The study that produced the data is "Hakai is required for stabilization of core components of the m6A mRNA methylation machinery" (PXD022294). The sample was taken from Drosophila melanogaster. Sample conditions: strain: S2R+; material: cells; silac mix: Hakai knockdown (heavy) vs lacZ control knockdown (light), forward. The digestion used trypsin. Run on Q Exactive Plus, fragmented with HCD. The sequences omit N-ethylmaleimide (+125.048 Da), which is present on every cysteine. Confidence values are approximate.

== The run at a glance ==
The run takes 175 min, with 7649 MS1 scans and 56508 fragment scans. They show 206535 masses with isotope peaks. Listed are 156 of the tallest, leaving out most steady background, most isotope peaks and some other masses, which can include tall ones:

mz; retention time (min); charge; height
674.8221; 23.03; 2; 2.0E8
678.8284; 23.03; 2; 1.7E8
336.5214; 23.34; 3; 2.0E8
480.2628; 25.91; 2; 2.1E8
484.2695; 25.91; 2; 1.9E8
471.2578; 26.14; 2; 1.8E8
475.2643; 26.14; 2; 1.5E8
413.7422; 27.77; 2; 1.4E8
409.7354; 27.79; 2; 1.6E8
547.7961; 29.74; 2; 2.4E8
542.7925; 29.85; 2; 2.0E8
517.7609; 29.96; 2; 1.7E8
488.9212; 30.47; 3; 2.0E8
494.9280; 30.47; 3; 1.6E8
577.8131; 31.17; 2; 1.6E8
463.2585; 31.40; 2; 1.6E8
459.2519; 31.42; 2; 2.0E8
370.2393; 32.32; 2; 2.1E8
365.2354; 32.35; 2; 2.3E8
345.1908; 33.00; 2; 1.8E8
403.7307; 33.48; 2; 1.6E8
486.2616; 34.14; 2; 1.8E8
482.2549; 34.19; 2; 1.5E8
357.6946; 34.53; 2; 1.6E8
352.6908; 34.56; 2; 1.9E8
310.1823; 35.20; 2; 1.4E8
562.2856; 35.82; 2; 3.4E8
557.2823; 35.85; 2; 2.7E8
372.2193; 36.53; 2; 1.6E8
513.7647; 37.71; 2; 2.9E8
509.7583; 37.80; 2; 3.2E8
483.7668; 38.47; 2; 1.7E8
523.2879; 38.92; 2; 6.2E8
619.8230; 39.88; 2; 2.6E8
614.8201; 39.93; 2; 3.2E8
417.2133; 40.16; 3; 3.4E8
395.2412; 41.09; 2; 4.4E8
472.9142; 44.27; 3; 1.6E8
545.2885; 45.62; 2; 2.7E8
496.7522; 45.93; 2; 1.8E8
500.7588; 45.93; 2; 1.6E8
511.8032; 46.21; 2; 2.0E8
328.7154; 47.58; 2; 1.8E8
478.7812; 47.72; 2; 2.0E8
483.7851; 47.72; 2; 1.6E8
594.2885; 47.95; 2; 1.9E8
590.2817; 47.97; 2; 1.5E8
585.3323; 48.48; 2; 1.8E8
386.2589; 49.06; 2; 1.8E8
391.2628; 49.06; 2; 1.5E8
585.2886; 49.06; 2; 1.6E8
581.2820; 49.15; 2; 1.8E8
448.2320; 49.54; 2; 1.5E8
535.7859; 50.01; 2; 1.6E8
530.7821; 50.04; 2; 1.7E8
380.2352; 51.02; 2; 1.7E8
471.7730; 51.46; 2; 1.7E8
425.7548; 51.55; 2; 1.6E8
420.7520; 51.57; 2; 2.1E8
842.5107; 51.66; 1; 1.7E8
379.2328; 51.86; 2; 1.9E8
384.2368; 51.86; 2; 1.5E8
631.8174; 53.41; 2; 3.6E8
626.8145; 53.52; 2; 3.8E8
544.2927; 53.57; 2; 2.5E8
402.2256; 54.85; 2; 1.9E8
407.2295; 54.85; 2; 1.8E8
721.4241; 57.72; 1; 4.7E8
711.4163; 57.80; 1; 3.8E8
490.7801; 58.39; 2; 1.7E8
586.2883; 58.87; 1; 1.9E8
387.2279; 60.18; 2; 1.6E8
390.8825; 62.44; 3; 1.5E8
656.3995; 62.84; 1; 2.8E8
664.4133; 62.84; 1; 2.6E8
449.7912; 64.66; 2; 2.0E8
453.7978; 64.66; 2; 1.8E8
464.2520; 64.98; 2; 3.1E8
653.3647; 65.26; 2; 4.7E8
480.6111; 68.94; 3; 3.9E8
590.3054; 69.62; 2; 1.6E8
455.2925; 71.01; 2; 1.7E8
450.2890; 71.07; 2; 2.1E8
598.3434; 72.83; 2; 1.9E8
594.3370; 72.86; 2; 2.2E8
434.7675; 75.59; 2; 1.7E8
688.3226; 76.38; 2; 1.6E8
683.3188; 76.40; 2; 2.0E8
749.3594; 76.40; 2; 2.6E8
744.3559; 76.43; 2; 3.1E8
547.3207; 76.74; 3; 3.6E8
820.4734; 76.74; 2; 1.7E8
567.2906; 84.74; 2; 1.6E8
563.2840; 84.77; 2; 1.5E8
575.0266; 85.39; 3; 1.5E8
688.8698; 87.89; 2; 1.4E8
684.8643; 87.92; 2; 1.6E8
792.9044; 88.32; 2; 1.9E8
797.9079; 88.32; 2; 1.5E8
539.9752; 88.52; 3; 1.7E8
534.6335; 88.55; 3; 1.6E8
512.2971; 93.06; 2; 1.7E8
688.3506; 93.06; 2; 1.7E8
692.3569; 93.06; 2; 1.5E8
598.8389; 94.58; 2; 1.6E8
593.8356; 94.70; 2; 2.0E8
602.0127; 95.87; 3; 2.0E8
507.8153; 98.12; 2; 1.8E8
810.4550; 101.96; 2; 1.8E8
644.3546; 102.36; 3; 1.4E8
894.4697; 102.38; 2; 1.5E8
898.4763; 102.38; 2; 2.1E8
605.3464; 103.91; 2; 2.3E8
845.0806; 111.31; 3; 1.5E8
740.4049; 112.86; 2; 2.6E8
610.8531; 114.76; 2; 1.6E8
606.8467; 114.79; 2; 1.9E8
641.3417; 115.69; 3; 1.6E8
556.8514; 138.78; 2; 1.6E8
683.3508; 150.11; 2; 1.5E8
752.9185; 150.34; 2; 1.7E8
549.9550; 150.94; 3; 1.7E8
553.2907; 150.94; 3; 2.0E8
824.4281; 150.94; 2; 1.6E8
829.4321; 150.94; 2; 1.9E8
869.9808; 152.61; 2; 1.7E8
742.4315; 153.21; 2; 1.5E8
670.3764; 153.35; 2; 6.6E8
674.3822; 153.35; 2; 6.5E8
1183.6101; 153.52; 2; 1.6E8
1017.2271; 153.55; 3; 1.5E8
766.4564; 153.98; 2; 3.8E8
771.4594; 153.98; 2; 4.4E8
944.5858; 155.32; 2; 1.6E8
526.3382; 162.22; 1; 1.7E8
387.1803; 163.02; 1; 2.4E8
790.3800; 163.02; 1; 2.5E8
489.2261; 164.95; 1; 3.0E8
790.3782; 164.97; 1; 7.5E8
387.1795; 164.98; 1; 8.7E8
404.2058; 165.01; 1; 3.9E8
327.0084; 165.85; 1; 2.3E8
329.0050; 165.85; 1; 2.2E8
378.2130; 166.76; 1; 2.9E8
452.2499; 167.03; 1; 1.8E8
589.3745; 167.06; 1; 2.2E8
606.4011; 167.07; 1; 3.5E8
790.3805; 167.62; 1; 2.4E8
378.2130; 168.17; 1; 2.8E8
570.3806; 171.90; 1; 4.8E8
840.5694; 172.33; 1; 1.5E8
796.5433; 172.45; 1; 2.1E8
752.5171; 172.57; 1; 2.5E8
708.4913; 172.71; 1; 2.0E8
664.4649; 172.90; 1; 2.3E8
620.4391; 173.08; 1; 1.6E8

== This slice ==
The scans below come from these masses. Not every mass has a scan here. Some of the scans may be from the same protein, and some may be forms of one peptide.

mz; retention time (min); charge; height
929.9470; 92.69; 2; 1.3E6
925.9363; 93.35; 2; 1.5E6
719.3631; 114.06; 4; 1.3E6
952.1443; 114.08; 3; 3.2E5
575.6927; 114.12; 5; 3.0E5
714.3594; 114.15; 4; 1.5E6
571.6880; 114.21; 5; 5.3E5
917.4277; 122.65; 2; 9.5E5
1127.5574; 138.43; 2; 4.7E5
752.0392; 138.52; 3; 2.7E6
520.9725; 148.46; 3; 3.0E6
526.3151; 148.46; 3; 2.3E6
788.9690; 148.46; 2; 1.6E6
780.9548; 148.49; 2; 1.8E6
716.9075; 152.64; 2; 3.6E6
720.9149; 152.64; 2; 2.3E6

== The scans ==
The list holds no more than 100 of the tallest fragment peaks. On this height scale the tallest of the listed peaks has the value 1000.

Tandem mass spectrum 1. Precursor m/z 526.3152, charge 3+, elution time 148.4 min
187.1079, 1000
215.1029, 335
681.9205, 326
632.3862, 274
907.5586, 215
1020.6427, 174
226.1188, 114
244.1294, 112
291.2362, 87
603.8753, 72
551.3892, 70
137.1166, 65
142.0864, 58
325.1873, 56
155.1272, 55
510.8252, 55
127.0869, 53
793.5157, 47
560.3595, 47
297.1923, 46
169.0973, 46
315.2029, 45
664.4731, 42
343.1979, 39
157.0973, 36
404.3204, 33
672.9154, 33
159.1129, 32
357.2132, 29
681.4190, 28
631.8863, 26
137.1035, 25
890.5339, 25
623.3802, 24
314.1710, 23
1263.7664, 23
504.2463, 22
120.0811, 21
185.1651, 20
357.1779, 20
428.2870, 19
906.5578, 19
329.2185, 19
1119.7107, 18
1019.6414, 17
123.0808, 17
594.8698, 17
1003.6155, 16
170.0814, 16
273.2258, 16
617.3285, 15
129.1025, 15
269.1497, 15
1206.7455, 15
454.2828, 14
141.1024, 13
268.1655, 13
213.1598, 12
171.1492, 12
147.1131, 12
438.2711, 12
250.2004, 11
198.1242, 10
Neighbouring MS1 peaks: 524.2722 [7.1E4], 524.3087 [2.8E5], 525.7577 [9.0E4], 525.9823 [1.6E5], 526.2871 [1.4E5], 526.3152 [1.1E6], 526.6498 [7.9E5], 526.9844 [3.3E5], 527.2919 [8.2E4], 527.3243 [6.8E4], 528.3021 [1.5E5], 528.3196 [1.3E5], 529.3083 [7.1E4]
What each peak is:
  155.1272 y1+ +K[Label:13C(6)15N(2)]
  291.2362 y2+ +K[Label:13C(6)15N(2)]
  404.3204 y3+ +I
  551.3892 y4+ +F
  664.4731 y5+ +I
  793.5157 y6+ +E
  907.5586 y7+ +N
  454.2828 y7++
  1020.6427 y8+ +I
  510.8252 y8++
  1119.7107 y9+ +V
  560.3595 y9++
  1206.7455 y10+ +S
  603.8753 y10++
  1263.7664 y11+ +G
  632.3862 y11++
  681.9205 y12++ +V
  215.1029 b2+ +DV
  314.1710 b3+ +V
  137.1166 y1-H2O+
  273.2258 y2-H2O+
  890.5339 y7-NH3+
  1003.6155 y8-NH3+
  594.8698 y10-H2O++
  623.3802 y11-H2O++
  672.9154 y12-H2O++
  187.1079 a2+
  129.1025 int(VG-CO)
  157.0973 int(VG)
  185.1651 int(VI-CO)
  213.1598 int(VI)
  226.1188 int(VGS-H2O)
  244.1294 int(VGS)
  250.2004 int(IK[Label:13C(6)15N(2)])
  343.1979 int(VVGS)
  357.1779 int(INE)
  357.2132 int(GSVI)
  504.2463 int(NEIF)
  120.0811 immonium F
Peptide call: DVVGSVINEIFIK[Label:13C(6)15N(2)]K[Label:13C(6)15N(2)]
How sure: 99%
Source protein: Calpain-A (CalpA, Q11002)

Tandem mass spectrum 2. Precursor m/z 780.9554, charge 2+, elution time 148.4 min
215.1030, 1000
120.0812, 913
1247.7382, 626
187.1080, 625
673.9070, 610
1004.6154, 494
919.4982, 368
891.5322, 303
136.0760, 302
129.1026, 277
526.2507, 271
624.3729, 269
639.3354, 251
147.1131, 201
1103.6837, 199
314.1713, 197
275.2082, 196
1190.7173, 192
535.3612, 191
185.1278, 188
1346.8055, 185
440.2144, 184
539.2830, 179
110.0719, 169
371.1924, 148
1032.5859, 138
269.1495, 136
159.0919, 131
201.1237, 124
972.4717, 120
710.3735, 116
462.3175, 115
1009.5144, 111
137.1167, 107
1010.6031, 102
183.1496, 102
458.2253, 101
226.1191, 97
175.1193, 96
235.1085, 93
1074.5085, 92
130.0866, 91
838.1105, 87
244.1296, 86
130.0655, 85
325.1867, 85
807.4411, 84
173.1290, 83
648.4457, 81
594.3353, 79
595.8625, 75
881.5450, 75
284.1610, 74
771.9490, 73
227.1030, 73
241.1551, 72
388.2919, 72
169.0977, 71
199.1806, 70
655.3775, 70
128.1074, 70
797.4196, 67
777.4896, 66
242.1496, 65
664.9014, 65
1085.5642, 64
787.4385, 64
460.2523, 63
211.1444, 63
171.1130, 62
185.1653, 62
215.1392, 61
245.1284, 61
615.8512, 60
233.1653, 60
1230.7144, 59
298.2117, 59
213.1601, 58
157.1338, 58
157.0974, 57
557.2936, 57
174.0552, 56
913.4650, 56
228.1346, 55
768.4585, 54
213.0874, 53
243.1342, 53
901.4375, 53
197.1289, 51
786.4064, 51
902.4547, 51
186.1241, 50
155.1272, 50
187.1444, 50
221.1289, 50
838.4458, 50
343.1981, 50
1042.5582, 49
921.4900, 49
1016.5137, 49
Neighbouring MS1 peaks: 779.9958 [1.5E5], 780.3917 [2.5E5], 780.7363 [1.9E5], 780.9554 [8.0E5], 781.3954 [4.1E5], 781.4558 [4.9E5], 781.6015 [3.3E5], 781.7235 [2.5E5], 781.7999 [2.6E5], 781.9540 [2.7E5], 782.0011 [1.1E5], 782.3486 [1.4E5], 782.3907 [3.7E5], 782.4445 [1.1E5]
Relative to scan 1, this peptide measures about 16.03 Da lighter. Recurring here: scan 1's b2+ and b3+. Shifted by that mass: that scan's y2+ to 275.2082, y3+ to 388.2919, y4+ to 535.3612, y5+ to 648.4457, y6+ to 777.4896.
What each peak is:
  147.1131 y1+ +K
  275.2082 y2+ +K
  388.2919 y3+ +I
  535.3612 y4+ +F
  648.4457 y5+ +I
  777.4896 y6+ +E
  891.5322 y7+ +N
  1004.6154 y8+ +I
  1103.6837 y9+ +V
  1190.7173 y10+ +S
  595.8625 y10++
  1247.7382 y11+ +G
  624.3729 y11++
  1346.8055 y12+ +V
  673.9070 y12++
  215.1030 b2+ +DV
  314.1713 b3+ +V
  371.1924 b4+ +G
  458.2253 b5+ +S
  557.2936 b6+ +V
  913.4650 b9+ +INE
  129.1026 y1-H2O+
  130.0866 y1-NH3+
  1230.7144 y11-NH3+
  664.9014 y12-H2O++
  440.2144 b5-H2O+
  539.2830 b6-H2O+
  1009.5144 b10-NH3+
  187.1080 a2+
  343.1981 a4+
  771.9490 prec-H2O++
  157.0974 int(VG)
  185.1653 int(VI-CO)
  213.1601 int(VI)
  215.1392 int(EI-CO)
  226.1191 int(VGS-H2O)
  228.1346 int(IN)
  243.1342 int(EI)
  244.1296 int(VGS)
  120.0812 immonium F
Peptide call: DVVGSVINEIFIKK
How sure: 99%
Source protein: Calpain-A (CalpA, Q11002)

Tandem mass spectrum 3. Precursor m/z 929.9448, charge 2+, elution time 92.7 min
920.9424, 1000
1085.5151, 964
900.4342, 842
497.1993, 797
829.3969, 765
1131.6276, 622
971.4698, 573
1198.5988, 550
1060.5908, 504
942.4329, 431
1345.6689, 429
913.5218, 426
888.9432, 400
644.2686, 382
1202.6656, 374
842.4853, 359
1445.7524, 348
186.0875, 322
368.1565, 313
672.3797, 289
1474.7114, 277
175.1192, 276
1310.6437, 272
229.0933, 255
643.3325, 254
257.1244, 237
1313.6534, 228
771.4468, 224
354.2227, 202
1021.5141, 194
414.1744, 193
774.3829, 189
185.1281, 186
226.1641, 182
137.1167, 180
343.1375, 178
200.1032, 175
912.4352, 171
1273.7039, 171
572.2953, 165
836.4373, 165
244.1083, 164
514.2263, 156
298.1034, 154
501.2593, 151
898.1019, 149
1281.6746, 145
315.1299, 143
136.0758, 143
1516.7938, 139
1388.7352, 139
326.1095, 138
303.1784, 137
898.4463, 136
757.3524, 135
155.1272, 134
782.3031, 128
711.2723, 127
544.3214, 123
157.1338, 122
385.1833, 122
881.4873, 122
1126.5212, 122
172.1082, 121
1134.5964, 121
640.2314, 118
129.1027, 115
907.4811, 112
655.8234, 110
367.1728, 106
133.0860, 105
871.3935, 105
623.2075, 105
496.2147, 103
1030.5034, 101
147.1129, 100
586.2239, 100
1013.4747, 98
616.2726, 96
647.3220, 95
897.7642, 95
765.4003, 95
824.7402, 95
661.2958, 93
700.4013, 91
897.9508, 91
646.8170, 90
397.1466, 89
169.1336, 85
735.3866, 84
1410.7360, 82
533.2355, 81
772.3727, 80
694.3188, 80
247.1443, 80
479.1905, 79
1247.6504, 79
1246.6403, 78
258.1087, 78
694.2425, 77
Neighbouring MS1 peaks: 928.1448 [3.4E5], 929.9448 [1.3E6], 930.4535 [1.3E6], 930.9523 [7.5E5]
What each peak is:
  155.1272 y1+ +K[Label:13C(6)15N(2)]
  226.1641 y2+ +A
  354.2227 y4+ +GA
  501.2593 y5+ +M[Oxidation]
  572.2953 y6+ +A
  643.3325 y7+ +A
  772.3727 y8+ +E
  829.3969 y9+ +G
  900.4342 y10+ +A
  971.4698 y11+ +A
  1085.5151 y12+ +N
  1198.5988 y13+ +L
  1345.6689 y14+ +F
  1474.7114 y15+ +E
  200.1032 b2+ +QA
  257.1244 b3+ +G
  385.1833 b4+ +Q
  514.2263 b5+ +E
  661.2958 b6+ +F
  774.3829 b7+ +L
  1030.5034 b10+ +NAA
  137.1167 y1-H2O+
  765.4003 y9-CH4SO+
  836.4373 y10-CH4SO+
  1021.5141 y12-CH4SO+
  1134.5964 y13-CH4SO+
  1281.6746 y14-CH4SO+
  367.1728 b4-H2O+
  368.1565 b4-NH3+
  496.2147 b5-H2O+
  497.1993 b5-NH3+
  644.2686 b6-NH3+
  757.3524 b7-NH3+
  871.3935 b8-NH3+
  942.4329 b9-NH3+
  1013.4747 b10-NH3+
  172.1082 a2+
  897.9508 prec-CH4SO++
  920.9424 prec-H2O++
  186.0875 int(GQ)
  258.1087 int(QE)
  315.1299 int(GQE)
  898.4463 prec-CH4SO++ 13C
Peptide call: QAGQEFLNAAGEAAM[Oxidation]GAAK[Label:13C(6)15N(2)]
How sure: 99%
Source protein: Calpain-A (CalpA, Q11002)

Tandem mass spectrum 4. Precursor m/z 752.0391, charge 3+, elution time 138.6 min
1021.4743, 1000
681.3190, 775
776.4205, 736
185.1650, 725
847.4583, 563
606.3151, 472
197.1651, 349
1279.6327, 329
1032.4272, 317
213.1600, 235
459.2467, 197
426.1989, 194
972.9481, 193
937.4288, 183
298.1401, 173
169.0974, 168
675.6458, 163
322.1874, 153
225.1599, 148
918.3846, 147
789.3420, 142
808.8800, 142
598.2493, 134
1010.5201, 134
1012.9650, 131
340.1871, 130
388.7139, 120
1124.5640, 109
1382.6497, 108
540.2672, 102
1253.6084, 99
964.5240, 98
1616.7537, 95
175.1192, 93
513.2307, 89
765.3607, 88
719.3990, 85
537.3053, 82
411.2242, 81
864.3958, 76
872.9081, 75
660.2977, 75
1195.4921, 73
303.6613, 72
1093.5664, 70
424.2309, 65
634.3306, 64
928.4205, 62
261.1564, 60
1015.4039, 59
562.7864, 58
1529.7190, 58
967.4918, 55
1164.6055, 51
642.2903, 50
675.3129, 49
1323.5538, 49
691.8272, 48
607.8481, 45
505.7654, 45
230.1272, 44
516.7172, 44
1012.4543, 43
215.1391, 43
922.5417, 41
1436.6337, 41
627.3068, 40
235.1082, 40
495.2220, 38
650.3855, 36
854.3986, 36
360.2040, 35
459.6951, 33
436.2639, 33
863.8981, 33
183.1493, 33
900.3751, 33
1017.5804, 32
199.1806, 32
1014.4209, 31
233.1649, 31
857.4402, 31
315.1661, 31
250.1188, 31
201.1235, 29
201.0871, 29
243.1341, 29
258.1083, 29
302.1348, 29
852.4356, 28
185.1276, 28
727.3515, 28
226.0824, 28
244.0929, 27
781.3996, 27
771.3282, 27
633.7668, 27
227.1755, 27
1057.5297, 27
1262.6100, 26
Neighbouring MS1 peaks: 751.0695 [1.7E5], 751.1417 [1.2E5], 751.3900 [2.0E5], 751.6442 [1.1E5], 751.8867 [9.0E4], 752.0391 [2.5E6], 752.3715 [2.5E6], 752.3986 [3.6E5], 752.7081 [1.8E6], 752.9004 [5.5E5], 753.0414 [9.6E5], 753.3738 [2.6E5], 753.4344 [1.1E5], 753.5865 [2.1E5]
What each peak is:
  175.1192 y1+ +R
  322.1874 y2+ +F
  459.2467 y3+ +H
  230.1272 y3++
  606.3151 y4+ +F
  303.6613 y4++
  719.3990 y5+ +I
  360.2040 y5++
  776.4205 y6+ +G
  388.7139 y6++
  847.4583 y7+ +A
  424.2309 y7++
  1010.5201 y8+ +Y
  505.7654 y8++
  1124.5640 y9+ +N
  562.7864 y9++
  1253.6084 y10+ +E
  627.3068 y10++
  1382.6497 y11+ +E
  691.8272 y11++
  1529.7190 y12+ +F
  765.3607 y12++
  1616.7537 y13+ +S
  808.8800 y13++
  872.9081 y14++ +Q
  937.4288 y15++ +E
  972.9481 y16++ +A
  1021.4743 y17++ +P
  681.3190 y17+++
  213.1600 b2+ +VI
  863.8981 y14-H2O++
  864.3958 y14-NH3++
  928.4205 y15-H2O++
  1012.9650 y17-NH3++
  185.1650 a2+
  169.0974 int(PA)
  201.0871 int(AE)
  226.0824 int(EN-H2O)
  235.1082 int(SF)
  244.0929 int(EN)
  258.1083 int(EQ)
  298.1401 int(PAE)
  411.2242 int(IPAE)
  426.1989 int(PAEQ)
  513.2307 int(PAEQS)
  660.2977 int(PAEQSF)
Peptide call: VIPAEQSFEENYAGIFHFR
How sure: 99%
Source protein: Calpain-A (CalpA, Q11002)

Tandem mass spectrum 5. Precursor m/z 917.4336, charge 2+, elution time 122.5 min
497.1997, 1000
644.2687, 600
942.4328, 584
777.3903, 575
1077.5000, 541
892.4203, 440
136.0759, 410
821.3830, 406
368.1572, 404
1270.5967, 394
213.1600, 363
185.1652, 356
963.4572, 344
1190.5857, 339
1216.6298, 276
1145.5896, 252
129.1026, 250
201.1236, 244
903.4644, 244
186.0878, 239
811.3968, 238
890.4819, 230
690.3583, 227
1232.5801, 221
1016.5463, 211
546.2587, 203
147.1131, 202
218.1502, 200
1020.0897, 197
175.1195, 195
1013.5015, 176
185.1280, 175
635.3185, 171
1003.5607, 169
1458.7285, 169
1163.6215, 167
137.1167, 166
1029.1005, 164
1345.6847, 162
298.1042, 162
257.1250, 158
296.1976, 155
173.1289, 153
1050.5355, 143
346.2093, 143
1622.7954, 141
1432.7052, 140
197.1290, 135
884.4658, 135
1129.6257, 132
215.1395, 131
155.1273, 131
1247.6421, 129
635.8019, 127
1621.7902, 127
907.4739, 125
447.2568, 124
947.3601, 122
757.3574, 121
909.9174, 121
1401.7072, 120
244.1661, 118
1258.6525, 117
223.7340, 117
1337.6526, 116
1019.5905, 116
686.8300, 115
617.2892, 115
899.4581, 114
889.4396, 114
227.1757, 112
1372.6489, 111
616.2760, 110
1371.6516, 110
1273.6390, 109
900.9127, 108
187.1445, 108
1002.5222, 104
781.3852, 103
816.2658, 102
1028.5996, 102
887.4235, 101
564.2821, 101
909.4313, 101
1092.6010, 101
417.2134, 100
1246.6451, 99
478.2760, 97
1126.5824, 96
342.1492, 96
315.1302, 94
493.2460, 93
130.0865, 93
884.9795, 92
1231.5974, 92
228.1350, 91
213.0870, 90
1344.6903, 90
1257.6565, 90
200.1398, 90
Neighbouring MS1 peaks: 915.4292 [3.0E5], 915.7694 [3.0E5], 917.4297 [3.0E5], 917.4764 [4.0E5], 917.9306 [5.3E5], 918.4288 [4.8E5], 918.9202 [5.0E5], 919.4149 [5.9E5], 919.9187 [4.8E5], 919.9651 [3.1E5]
What each peak is:
  147.1131 y1+ +K
  218.1502 y2+ +A
  346.2093 y4+ +GA
  493.2460 y5+ +M[Oxidation]
  564.2821 y6+ +A
  635.3185 y7+ +A
  821.3830 y9+ +GE
  892.4203 y10+ +A
  963.4572 y11+ +A
  1077.5000 y12+ +N
  1190.5857 y13+ +L
  1337.6526 y14+ +F
  368.1572 b4+
  497.1997 b5+ +E
  644.2687 b6+ +F
  757.3574 b7+ +L
  942.4328 b9+ +NA
  129.1026 y1-H2O+
  130.0865 y1-NH3+
  200.1398 y2-H2O+
  201.1236 y2-NH3+
  899.4581 y11-CH4SO+
  1013.5015 y12-CH4SO+
  1126.5824 y13-CH4SO+
  616.2760 a6+
  257.1250 int(AGQ)
  315.1302 int(GQE)
Peptide call: [Gln->pyro-Glu]-QAGQEFLNAAGEAAM[Oxidation]GAAK
How sure: 90%
Source protein: Calpain-A (CalpA, Q11002)

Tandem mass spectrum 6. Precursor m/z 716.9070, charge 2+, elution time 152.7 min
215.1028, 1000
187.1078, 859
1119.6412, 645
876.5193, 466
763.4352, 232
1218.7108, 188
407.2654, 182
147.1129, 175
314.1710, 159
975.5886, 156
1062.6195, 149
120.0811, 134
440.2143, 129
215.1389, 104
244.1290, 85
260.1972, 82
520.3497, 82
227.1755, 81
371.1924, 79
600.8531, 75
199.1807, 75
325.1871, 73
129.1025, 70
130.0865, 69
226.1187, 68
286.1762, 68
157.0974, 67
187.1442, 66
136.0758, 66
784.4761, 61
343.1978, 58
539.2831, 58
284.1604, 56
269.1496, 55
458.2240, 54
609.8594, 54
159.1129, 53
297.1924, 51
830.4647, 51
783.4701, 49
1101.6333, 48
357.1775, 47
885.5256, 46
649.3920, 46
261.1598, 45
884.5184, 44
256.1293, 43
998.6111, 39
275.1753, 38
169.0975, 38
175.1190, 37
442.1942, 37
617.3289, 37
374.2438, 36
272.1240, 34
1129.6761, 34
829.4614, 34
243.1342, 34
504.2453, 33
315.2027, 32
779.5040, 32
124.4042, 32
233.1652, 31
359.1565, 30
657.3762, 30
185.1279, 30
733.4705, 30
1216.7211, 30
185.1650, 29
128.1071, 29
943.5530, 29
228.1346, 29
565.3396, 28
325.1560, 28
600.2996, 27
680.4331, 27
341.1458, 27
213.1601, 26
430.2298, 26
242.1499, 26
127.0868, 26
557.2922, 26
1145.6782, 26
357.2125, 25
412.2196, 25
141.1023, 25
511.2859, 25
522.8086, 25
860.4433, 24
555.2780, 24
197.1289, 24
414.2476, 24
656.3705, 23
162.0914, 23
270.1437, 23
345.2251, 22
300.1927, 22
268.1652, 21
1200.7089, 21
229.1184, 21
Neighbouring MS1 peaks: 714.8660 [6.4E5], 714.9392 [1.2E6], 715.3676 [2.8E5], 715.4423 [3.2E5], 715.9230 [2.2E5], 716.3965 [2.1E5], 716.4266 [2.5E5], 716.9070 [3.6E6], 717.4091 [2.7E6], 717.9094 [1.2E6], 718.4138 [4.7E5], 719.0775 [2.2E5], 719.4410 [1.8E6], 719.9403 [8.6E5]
Relative to scan 2, this peptide measures about 128.10 Da lighter. Shared peaks include that scan's b2+, b3+, b4+, b5+, b6+ and y1+. Shifted by that mass: that scan's y3+ to 260.1972 (y2+ here), y4+ to 407.2654 (y3+ here), y5+ to 520.3497 (y4+ here), y6+ to 649.3920 (y5+ here), y7+ to 763.4352 (y6+ here).
What each peak is:
  147.1129 y1+ +K
  260.1972 y2+ +I
  407.2654 y3+ +F
  520.3497 y4+ +I
  649.3920 y5+ +E
  763.4352 y6+ +N
  876.5193 y7+ +I
  975.5886 y8+ +V
  1062.6195 y9+ +S
  1119.6412 y10+ +G
  1218.7108 y11+ +V
  609.8594 y11++
  215.1028 b2+ +DV
  314.1710 b3+ +V
  371.1924 b4+ +G
  458.2240 b5+ +S
  557.2922 b6+ +V
  129.1025 y1-H2O+
  130.0865 y1-NH3+
  522.8086 y9-H2O++
  1101.6333 y10-H2O+
  1200.7089 y11-H2O+
  600.8531 y11-H2O++
  440.2143 b5-H2O+
  539.2831 b6-H2O+
  187.1078 a2+
  286.1762 a3+
  343.1978 a4+
  430.2298 a5+
  157.0974 int(VG)
  185.1650 int(VI-CO)
  213.1601 int(VI)
  215.1389 int(EI-CO)
  226.1187 int(VGS-H2O)
  228.1346 int(IN)
  233.1652 int(IF-CO)
  243.1342 int(EI)
  244.1290 int(VGS)
  261.1598 int(IF)
  300.1927 int(SVI)
  357.1775 int(INE)
  357.2125 int(GSVI)
  374.2438 int(IFI)
  504.2453 int(NEIF)
  120.0811 immonium F
Peptide call: DVVGSVINEIFIK
How sure: 99%
Source protein: Calpain-A (CalpA, Q11002)

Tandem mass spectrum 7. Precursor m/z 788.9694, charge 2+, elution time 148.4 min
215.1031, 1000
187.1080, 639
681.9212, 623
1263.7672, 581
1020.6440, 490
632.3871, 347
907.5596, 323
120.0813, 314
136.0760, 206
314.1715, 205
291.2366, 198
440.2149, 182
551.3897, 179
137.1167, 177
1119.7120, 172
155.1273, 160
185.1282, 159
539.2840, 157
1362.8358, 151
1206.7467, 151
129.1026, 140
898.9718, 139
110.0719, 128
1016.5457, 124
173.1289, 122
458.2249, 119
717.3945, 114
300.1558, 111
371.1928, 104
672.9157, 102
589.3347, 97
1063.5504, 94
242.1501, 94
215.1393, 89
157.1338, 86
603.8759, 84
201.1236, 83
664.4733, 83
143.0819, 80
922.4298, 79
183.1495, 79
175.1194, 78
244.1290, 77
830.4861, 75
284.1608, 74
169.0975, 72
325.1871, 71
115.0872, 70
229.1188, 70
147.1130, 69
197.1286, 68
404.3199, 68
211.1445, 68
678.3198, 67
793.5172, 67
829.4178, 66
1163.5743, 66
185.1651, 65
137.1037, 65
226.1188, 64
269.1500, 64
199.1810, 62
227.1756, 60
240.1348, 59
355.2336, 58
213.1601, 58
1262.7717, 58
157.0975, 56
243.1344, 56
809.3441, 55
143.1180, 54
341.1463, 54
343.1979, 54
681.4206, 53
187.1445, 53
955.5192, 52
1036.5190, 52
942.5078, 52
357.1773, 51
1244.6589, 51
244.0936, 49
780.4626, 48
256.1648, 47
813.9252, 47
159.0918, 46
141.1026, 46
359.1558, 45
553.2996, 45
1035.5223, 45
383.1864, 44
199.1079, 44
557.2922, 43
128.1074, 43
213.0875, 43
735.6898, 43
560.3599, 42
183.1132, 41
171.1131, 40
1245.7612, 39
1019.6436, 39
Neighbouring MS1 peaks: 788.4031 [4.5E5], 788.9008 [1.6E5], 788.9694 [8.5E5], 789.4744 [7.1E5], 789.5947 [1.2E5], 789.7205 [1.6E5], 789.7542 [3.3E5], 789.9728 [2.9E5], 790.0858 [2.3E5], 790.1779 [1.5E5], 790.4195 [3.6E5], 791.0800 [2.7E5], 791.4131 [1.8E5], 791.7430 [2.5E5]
The same neutral mass as scan 1, at another charge and at about the same time. Shared peaks include scan 1's y8+, y9+, y9++, y10+, y10++, y11+, y11++ and y12++.
What each peak is:
  155.1273 y1+ +K[Label:13C(6)15N(2)]
  291.2366 y2+ +K[Label:13C(6)15N(2)]
  404.3199 y3+ +I
  551.3897 y4+ +F
  664.4733 y5+ +I
  793.5172 y6+ +E
  907.5596 y7+ +N
  1020.6440 y8+ +I
  1119.7120 y9+ +V
  560.3599 y9++
  1206.7467 y10+ +S
  603.8759 y10++
  1263.7672 y11+ +G
  632.3871 y11++
  1362.8358 y12+ +V
  681.9212 y12++
  215.1031 b2+ +DV
  314.1715 b3+ +V
  371.1928 b4+ +G
  458.2249 b5+ +S
  557.2922 b6+ +V
  137.1167 y1-H2O+
  1245.7612 y11-H2O+
  672.9157 y12-H2O++
  440.2149 b5-H2O+
  539.2840 b6-H2O+
  187.1080 a2+
  343.1979 a4+
  780.4626 prec-NH3++
  129.1026 int(VG-CO)
  157.0975 int(VG)
  185.1651 int(VI-CO)
  213.1601 int(VI)
  215.1393 int(EI-CO)
  226.1188 int(VGS-H2O)
  243.1344 int(EI)
  244.0936 int(NE)
  244.1290 int(VGS)
  256.1648 int(VVG)
  357.1773 int(INE)
  120.0813 immonium F
Peptide call: DVVGSVINEIFIK[Label:13C(6)15N(2)]K[Label:13C(6)15N(2)]
How sure: 99%
Source protein: Calpain-A (CalpA, Q11002)

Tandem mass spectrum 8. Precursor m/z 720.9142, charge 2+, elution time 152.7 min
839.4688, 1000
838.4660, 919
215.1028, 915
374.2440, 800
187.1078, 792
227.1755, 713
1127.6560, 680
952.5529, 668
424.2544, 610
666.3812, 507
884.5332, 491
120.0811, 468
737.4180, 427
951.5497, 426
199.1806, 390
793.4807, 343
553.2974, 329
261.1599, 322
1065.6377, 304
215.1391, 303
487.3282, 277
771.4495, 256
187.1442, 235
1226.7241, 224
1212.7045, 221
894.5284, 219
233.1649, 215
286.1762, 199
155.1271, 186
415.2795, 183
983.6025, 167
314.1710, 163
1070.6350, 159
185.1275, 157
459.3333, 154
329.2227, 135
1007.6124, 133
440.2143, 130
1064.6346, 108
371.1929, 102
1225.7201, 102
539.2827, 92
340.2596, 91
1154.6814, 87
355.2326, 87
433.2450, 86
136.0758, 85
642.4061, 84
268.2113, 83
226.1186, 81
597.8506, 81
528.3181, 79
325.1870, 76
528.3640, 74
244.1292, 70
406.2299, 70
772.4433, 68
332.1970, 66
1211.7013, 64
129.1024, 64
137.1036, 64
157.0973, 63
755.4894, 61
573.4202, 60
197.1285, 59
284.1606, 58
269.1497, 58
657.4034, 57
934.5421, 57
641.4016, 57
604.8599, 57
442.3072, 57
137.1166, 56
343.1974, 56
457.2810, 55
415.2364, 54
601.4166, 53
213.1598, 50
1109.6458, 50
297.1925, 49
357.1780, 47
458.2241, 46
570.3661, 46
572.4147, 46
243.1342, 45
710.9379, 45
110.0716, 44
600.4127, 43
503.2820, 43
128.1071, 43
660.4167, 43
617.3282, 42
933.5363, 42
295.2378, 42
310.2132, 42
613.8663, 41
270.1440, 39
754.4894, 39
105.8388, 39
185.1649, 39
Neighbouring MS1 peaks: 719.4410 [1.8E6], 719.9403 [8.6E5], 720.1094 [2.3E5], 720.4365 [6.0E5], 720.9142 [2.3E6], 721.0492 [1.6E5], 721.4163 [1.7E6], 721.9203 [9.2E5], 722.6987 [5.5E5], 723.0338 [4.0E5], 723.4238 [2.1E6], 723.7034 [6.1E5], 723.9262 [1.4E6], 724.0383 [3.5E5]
Relative to scan 6, this peptide measures about 8.01 Da heavier. Recurring here: that scan's b2+, b3+, b4+ and b5+. Moved by the same mass: that scan's y1+ to 155.1271, y2+ to 268.2113, y3+ to 415.2795, y4+ to 528.3640, y5+ to 657.4034.
What each peak is:
  155.1271 y1+ +K[Label:13C(6)15N(2)]
  268.2113 y2+ +I
  415.2795 y3+ +F
  528.3640 y4+ +I
  657.4034 y5+ +E
  771.4495 y6+ +N
  884.5332 y7+ +I
  983.6025 y8+ +V
  1070.6350 y9+ +S
  1127.6560 y10+ +G
  1226.7241 y11+ +V
  613.8663 y11++
  215.1028 b2+ +DV
  314.1710 b3+ +V
  371.1929 b4+ +G
  458.2241 b5+ +S
  137.1166 y1-H2O+
  1109.6458 y10-H2O+
  604.8599 y11-H2O++
  440.2143 b5-H2O+
  539.2827 b6-H2O+
  187.1078 a2+
  286.1762 a3+
  343.1974 a4+
  226.1186 int(VGS-H2O)
  244.1292 int(VGS)
  357.1780 int(INE)
  374.2440 int(IFI)
  120.0811 immonium F
Peptide call: DVVGSVINEIFIK[Label:13C(6)15N(2)]
How sure: 99%
Source protein: Calpain-A (CalpA, Q11002)

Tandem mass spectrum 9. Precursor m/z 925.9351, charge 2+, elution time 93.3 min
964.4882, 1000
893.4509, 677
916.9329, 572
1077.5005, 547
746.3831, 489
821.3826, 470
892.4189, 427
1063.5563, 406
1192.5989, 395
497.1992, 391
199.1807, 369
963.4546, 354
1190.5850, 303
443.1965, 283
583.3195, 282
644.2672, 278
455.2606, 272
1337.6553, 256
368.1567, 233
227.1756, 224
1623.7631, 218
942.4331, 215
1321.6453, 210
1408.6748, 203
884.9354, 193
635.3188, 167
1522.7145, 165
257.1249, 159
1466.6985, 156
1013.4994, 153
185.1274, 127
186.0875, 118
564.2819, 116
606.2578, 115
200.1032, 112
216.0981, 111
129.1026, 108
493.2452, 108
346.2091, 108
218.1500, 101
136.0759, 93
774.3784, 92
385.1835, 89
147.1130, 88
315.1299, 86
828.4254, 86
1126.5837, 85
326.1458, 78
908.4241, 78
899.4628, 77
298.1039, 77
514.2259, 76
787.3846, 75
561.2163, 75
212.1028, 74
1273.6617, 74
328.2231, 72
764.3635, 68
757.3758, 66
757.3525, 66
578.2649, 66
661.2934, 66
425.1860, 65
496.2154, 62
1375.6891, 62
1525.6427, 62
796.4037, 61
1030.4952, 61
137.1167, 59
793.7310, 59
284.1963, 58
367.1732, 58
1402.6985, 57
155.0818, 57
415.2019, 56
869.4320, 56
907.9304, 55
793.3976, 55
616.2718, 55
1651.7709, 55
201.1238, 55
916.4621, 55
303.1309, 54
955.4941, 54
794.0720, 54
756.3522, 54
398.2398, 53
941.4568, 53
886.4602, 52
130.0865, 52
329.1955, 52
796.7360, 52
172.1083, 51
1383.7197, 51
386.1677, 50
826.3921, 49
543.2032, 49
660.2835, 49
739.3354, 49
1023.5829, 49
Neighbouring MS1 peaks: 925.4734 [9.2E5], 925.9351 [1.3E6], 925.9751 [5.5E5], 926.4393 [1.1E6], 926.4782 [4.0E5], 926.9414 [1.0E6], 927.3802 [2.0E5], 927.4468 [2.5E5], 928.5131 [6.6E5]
Relative to scan 3, this peptide measures about 8.02 Da lighter. Shared peaks include scan 3's b2+, b3+, b4+, b5+, b6+, b7+ and b10+. Shifted by that mass: scan 3's y1+ to 147.1130, y2+ to 218.1500, y4+ to 346.2091, y5+ to 493.2452, y6+ to 564.2819.
What each peak is:
  147.1130 y1+ +K
  218.1500 y2+ +A
  346.2091 y4+ +GA
  493.2452 y5+ +M[Oxidation]
  564.2819 y6+ +A
  635.3188 y7+ +A
  764.3635 y8+ +E
  821.3826 y9+ +G
  892.4189 y10+ +A
  963.4546 y11+ +A
  1077.5005 y12+ +N
  1190.5850 y13+ +L
  1337.6553 y14+ +F
  1466.6985 y15+ +E
  1651.7709 y17+ +GQ
  826.3921 y17++
  200.1032 b2+ +QA
  257.1249 b3+ +G
  385.1835 b4+ +Q
  514.2259 b5+ +E
  661.2934 b6+ +F
  774.3784 b7+ +L
  1030.4952 b10+ +NAA
  129.1026 y1-H2O+
  130.0865 y1-NH3+
  201.1238 y2-NH3+
  828.4254 y10-CH4SO+
  899.4628 y11-CH4SO+
  1013.4994 y12-CH4SO+
  1126.5837 y13-CH4SO+
  1273.6617 y14-CH4SO+
  1402.6985 y15-CH4SO+
  367.1732 b4-H2O+
  368.1567 b4-NH3+
  496.2154 b5-H2O+
  497.1992 b5-NH3+
  644.2672 b6-NH3+
  757.3525 b7-NH3+
  941.4568 b9-H2O+
  942.4331 b9-NH3+
  172.1083 a2+
  746.3831 a7+
  916.9329 prec-H2O++
  186.0875 int(GQ)
  315.1299 int(GQE)
  386.1677 int(AGQE)
Peptide call: QAGQEFLNAAGEAAM[Oxidation]GAAK
How sure: 90%
Source protein: Calpain-A (CalpA, Q11002)

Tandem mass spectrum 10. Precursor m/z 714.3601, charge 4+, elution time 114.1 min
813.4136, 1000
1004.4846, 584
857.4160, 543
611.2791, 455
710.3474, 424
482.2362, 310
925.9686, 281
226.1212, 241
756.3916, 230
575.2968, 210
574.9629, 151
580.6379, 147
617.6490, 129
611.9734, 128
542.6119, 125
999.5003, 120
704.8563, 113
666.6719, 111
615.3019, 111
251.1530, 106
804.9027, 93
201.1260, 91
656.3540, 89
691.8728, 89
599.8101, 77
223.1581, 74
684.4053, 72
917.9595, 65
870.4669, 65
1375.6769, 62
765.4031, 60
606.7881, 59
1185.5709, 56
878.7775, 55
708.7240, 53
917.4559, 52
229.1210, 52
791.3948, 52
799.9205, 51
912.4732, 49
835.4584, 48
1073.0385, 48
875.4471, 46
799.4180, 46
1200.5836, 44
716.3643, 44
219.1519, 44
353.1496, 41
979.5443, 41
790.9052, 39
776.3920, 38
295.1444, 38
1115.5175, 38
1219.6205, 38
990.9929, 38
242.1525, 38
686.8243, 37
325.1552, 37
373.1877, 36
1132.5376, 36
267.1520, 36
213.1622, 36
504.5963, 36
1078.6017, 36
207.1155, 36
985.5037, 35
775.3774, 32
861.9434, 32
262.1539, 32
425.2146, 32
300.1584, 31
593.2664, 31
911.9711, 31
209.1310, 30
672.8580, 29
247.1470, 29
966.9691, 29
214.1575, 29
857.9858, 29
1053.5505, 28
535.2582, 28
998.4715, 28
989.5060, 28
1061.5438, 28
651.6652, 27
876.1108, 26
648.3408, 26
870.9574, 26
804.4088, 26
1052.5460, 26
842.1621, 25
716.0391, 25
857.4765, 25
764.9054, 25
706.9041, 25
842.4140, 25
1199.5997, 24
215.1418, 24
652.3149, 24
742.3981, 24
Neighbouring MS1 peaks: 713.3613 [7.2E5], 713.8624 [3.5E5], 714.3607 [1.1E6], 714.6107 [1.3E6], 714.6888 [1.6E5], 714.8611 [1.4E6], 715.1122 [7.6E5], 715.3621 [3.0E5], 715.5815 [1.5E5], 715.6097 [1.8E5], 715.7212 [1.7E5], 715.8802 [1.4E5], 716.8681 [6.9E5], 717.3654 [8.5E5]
What each peak is:
  262.1539 y2+ +SR
  425.2146 y3+ +Y
  482.2362 y4+ +G
  611.2791 y5+ +E
  710.3474 y6+ +V
  857.4160 y7+ +F
  1004.4846 y8+ +F
  1132.5376 y9+ +Q
  615.3019 y10++ +P
  251.1530 b2+ +HI
  835.4584 b6+
  599.8101 b9++ +PHE
  656.3540 b10++ +I
  691.8728 b11++ +A
  756.3916 b12++ +E
  504.5963 b12+++
  813.4136 b13++ +N
  542.6119 b13+++
  861.9434 b14++ +P
  574.9629 b14+++
  925.9686 b15++ +Q
  617.6490 b15+++
  999.5003 b16++ +F
  666.6719 b16+++
  1073.0385 b17++ +F
  593.2664 y5-H2O+
  1115.5175 y9-NH3+
  606.7881 y10-NH3++
  1052.5460 b8-NH3+
  804.4088 b13-H2O++
  804.9027 b13-NH3++
  917.4559 b15-NH3++
  990.9929 b16-NH3++
  223.1581 a2+
  226.1212 int(PQ)
  267.1520 int(FF-CO)
  295.1444 int(FF)
  373.1877 int(PQF)
  575.2968 b14+++ 13C
  917.9595 b15-NH3++ 13C
  1053.5505 b8-NH3+ 13C
Peptide call: HIEWLRPHEIAENPQFFVEGYSR
How sure: 99%
Source protein: Calpain-A (CalpA, Q11002)

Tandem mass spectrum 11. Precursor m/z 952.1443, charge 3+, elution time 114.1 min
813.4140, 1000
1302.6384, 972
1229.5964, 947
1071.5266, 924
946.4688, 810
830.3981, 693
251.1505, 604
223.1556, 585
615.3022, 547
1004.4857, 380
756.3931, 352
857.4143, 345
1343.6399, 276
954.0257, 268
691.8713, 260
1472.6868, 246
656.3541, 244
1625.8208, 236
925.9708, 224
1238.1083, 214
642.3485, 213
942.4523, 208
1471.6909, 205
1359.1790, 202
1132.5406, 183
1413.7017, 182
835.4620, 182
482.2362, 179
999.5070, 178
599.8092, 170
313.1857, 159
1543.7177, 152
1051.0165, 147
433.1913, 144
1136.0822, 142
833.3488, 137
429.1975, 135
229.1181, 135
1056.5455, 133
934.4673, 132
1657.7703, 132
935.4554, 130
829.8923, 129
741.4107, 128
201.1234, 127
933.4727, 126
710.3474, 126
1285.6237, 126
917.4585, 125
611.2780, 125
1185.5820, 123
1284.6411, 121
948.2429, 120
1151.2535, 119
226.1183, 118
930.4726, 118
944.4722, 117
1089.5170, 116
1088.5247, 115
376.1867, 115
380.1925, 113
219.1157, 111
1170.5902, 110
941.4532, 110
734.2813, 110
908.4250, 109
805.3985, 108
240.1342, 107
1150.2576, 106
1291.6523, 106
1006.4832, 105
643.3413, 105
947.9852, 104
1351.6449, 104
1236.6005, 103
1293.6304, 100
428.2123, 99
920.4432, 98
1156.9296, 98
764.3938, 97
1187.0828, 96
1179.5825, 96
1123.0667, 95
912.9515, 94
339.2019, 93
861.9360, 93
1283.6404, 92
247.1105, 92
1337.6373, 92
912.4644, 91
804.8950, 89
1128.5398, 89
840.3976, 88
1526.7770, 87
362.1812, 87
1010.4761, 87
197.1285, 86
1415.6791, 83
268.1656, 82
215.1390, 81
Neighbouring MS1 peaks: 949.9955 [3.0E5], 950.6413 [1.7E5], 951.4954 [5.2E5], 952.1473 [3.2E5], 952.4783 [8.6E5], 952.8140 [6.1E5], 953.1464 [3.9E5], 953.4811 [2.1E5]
The same neutral mass as scan 10, at another charge and at about the same time. The peaks in common include scan 10's b16++, y4+, y5+, y6+, y7+, y8+, y9+ and y10++.
What each peak is:
  482.2362 y4+
  611.2780 y5+ +E
  710.3474 y6+ +V
  857.4143 y7+ +F
  1004.4857 y8+ +F
  1132.5406 y9+ +Q
  1229.5964 y10+ +P
  615.3022 y10++
  1343.6399 y11+ +N
  1472.6868 y12+ +E
  1543.7177 y13+ +A
  1010.4761 y17++
  1088.5247 y18++ +R
  1238.1083 y20++ +WL
  1302.6384 y21++ +E
  1359.1790 y22++ +I
  251.1505 b2+ +HI
  380.1925 b3+ +E
  835.4620 b6+ +WLR
  599.8092 b9++ +PHE
  656.3541 b10++ +I
  691.8713 b11++ +A
  756.3931 b12++ +E
  1625.8208 b13+ +N
  813.4140 b13++
  861.9360 b14++ +P
  925.9708 b15++ +Q
  999.5070 b16++ +F
  840.3976 y7-NH3+
  1293.6304 y21-H2O++
  362.1812 b3-H2O+
  804.8950 b13-NH3++
  917.4585 b15-NH3++
  223.1556 a2+
  946.4688 prec-NH3+++
  201.1234 int(VE-CO)
  226.1183 int(PQ)
  229.1181 int(VE)
  376.1867 int(FVE)
  428.2123 int(IAEN)
  805.3985 b13-NH3++ 13C
Peptide call: HIEWLRPHEIAENPQFFVEGYSR
How sure: 99%
Source protein: Calpain-A (CalpA, Q11002)

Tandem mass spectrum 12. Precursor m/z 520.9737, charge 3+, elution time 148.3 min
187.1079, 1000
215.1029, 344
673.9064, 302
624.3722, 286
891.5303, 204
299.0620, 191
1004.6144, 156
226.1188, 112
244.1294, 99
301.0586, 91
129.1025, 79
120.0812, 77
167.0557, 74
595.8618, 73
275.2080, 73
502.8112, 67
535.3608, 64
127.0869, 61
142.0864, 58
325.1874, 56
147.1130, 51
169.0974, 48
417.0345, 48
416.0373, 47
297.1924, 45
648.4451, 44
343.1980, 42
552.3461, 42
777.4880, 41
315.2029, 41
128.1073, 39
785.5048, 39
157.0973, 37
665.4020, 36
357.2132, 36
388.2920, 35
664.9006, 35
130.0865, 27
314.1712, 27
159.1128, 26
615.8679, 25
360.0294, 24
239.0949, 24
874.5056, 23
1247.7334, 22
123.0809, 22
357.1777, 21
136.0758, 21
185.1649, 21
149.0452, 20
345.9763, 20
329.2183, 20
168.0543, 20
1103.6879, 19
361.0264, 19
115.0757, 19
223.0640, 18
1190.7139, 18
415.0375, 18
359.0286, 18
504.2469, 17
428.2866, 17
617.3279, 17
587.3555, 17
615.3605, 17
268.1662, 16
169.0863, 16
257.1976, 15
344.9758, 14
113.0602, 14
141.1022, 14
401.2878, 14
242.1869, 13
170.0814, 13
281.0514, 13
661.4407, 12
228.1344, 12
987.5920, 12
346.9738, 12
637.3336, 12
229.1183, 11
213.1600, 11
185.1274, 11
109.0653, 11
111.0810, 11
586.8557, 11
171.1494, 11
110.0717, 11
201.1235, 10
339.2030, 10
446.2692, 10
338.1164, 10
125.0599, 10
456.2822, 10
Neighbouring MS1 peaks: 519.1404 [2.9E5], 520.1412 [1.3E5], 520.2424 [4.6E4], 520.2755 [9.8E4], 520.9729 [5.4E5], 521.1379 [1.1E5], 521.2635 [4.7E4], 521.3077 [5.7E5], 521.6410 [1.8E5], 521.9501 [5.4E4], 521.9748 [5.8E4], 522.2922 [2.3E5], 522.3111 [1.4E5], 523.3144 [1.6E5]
The same neutral mass as scan 2, in a different charge state and at about the same time. Shared peaks include that scan's y7+, y8+, y9+, y10+, y10++, y11+, y11++ and y12++.
What each peak is:
  147.1130 y1+ +K
  275.2080 y2+ +K
  388.2920 y3+ +I
  535.3608 y4+ +F
  648.4451 y5+ +I
  777.4880 y6+ +E
  891.5303 y7+ +N
  446.2692 y7++
  1004.6144 y8+ +I
  502.8112 y8++
  1103.6879 y9+ +V
  552.3461 y9++
  1190.7139 y10+ +S
  595.8618 y10++
  1247.7334 y11+ +G
  624.3722 y11++
  673.9064 y12++ +V
  215.1029 b2+ +DV
  314.1712 b3+ +V
  129.1025 y1-H2O+
  130.0865 y1-NH3+
  257.1976 y2-H2O+
  874.5056 y7-NH3+
  987.5920 y8-NH3+
  586.8557 y10-H2O++
  615.3605 y11-H2O++
  664.9006 y12-H2O++
  187.1079 a2+
  157.0973 int(VG)
  185.1649 int(VI-CO)
  213.1600 int(VI)
  226.1188 int(VGS-H2O)
  228.1344 int(IN)
  242.1869 int(IK)
  244.1294 int(VGS)
  343.1980 int(VVGS)
  357.1777 int(INE)
  357.2132 int(GSVI)
  504.2469 int(NEIF)
  120.0812 immonium F
  615.8679 y11-H2O++ 13C
  665.4020 y12-H2O++ 13C
Peptide call: DVVGSVINEIFIKK
How sure: 99%
Source protein: Calpain-A (CalpA, Q11002)

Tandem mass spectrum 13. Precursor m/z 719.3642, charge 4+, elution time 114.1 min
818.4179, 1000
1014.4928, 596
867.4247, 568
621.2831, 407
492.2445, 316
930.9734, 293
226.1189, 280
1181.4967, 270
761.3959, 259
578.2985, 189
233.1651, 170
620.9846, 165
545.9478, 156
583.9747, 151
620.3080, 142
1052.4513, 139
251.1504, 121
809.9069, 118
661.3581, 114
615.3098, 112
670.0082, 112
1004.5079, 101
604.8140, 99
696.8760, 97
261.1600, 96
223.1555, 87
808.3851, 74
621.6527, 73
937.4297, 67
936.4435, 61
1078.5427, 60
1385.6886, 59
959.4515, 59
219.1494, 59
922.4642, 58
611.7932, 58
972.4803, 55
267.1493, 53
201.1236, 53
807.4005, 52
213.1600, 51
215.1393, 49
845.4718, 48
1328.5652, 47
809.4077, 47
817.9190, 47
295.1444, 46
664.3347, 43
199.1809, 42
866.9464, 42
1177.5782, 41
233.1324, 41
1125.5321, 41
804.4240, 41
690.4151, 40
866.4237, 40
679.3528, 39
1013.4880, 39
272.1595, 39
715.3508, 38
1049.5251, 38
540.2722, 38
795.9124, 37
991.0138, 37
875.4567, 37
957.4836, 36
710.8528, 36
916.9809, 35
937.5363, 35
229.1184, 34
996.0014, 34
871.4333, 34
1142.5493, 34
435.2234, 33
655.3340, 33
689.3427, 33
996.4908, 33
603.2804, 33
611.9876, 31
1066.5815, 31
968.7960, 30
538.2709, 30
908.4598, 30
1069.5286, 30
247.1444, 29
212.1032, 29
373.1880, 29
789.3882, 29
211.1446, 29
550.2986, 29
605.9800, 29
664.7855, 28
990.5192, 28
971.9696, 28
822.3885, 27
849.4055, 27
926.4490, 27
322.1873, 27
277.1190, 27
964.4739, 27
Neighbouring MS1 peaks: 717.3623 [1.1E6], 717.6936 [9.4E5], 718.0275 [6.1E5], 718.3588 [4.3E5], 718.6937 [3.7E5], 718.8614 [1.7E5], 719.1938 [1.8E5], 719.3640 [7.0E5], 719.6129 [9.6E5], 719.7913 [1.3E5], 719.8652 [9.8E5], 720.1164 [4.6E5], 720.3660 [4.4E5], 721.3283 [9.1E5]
What each peak is:
  272.1595 y2+ +SR[Label:13C(6)15N(4)]
  435.2234 y3+ +Y
  492.2445 y4+ +G
  621.2831 y5+ +E
  867.4247 y7+ +FV
  1014.4928 y8+ +F
  1142.5493 y9+ +Q
  620.3080 y10++ +P
  251.1504 b2+ +HI
  679.3528 b5+ +EWL
  845.4718 b6+ +R[Label:13C(6)15N(4)]
  604.8140 b9++ +PHE
  661.3581 b10++ +I
  696.8760 b11++ +A
  761.3959 b12++ +E
  818.4179 b13++ +N
  545.9478 b13+++
  866.9464 b14++ +P
  578.2985 b14+++
  930.9734 b15++ +Q
  620.9846 b15+++
  1004.5079 b16++ +F
  670.0082 b16+++
  603.2804 y5-H2O+
  996.4908 y8-H2O+
  1125.5321 y9-NH3+
  611.7932 y10-NH3++
  809.4077 b13-H2O++
  809.9069 b13-NH3++
  922.4642 b15-NH3++
  996.0014 b16-NH3++
  1069.5286 b17-NH3++
  223.1555 a2+
  201.1236 int(VE-CO)
  212.1032 int(NP)
  219.1494 int(FV-CO)
  226.1189 int(PQ)
  229.1184 int(VE)
  247.1444 int(FV)
  267.1493 int(FF-CO)
  295.1444 int(FF)
  373.1880 int(PQF)
Peptide call: HIEWLR[Label:13C(6)15N(4)]PHEIAENPQFFVEGYSR[Label:13C(6)15N(4)]
How sure: 99%
Source protein: Calpain-A (CalpA, Q11002)

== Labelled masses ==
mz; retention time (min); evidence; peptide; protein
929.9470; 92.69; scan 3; QAGQEFLNAAGEAAM[Oxidation]GAAK[Label:13C(6)15N(2)]; CalpA
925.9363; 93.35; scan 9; QAGQEFLNAAGEAAM[Oxidation]GAAK; CalpA
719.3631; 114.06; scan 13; HIEWLR[Label:13C(6)15N(4)]PHEIAENPQFFVEGYSR[Label:13C(6)15N(4)]; CalpA
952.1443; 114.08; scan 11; HIEWLRPHEIAENPQFFVEGYSR; CalpA
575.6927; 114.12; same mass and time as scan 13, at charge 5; HIEWLR[Label:13C(6)15N(4)]PHEIAENPQFFVEGYSR[Label:13C(6)15N(4)]; CalpA
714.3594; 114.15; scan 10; HIEWLRPHEIAENPQFFVEGYSR; CalpA
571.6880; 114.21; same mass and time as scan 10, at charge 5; HIEWLRPHEIAENPQFFVEGYSR; CalpA
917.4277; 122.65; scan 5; [Gln->pyro-Glu]-QAGQEFLNAAGEAAM[Oxidation]GAAK; CalpA
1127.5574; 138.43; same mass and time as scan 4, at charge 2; VIPAEQSFEENYAGIFHFR; CalpA
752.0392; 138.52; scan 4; VIPAEQSFEENYAGIFHFR; CalpA
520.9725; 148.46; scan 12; DVVGSVINEIFIKK; CalpA
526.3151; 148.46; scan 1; DVVGSVINEIFIK[Label:13C(6)15N(2)]K[Label:13C(6)15N(2)]; CalpA
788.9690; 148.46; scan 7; DVVGSVINEIFIK[Label:13C(6)15N(2)]K[Label:13C(6)15N(2)]; CalpA
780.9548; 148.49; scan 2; DVVGSVINEIFIKK; CalpA
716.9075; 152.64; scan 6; DVVGSVINEIFIK; CalpA
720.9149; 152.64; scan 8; DVVGSVINEIFIK[Label:13C(6)15N(2)]; CalpA

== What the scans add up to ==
- Scans 1, 2, 3, 4, 5, 6, 7, 8, 9, 10, 11, 12 and 13: 5 peptides of Calpain-A (CalpA, Q11002). These scans cover residues 10-42, 110-132 and 162-180 of its 828 residues.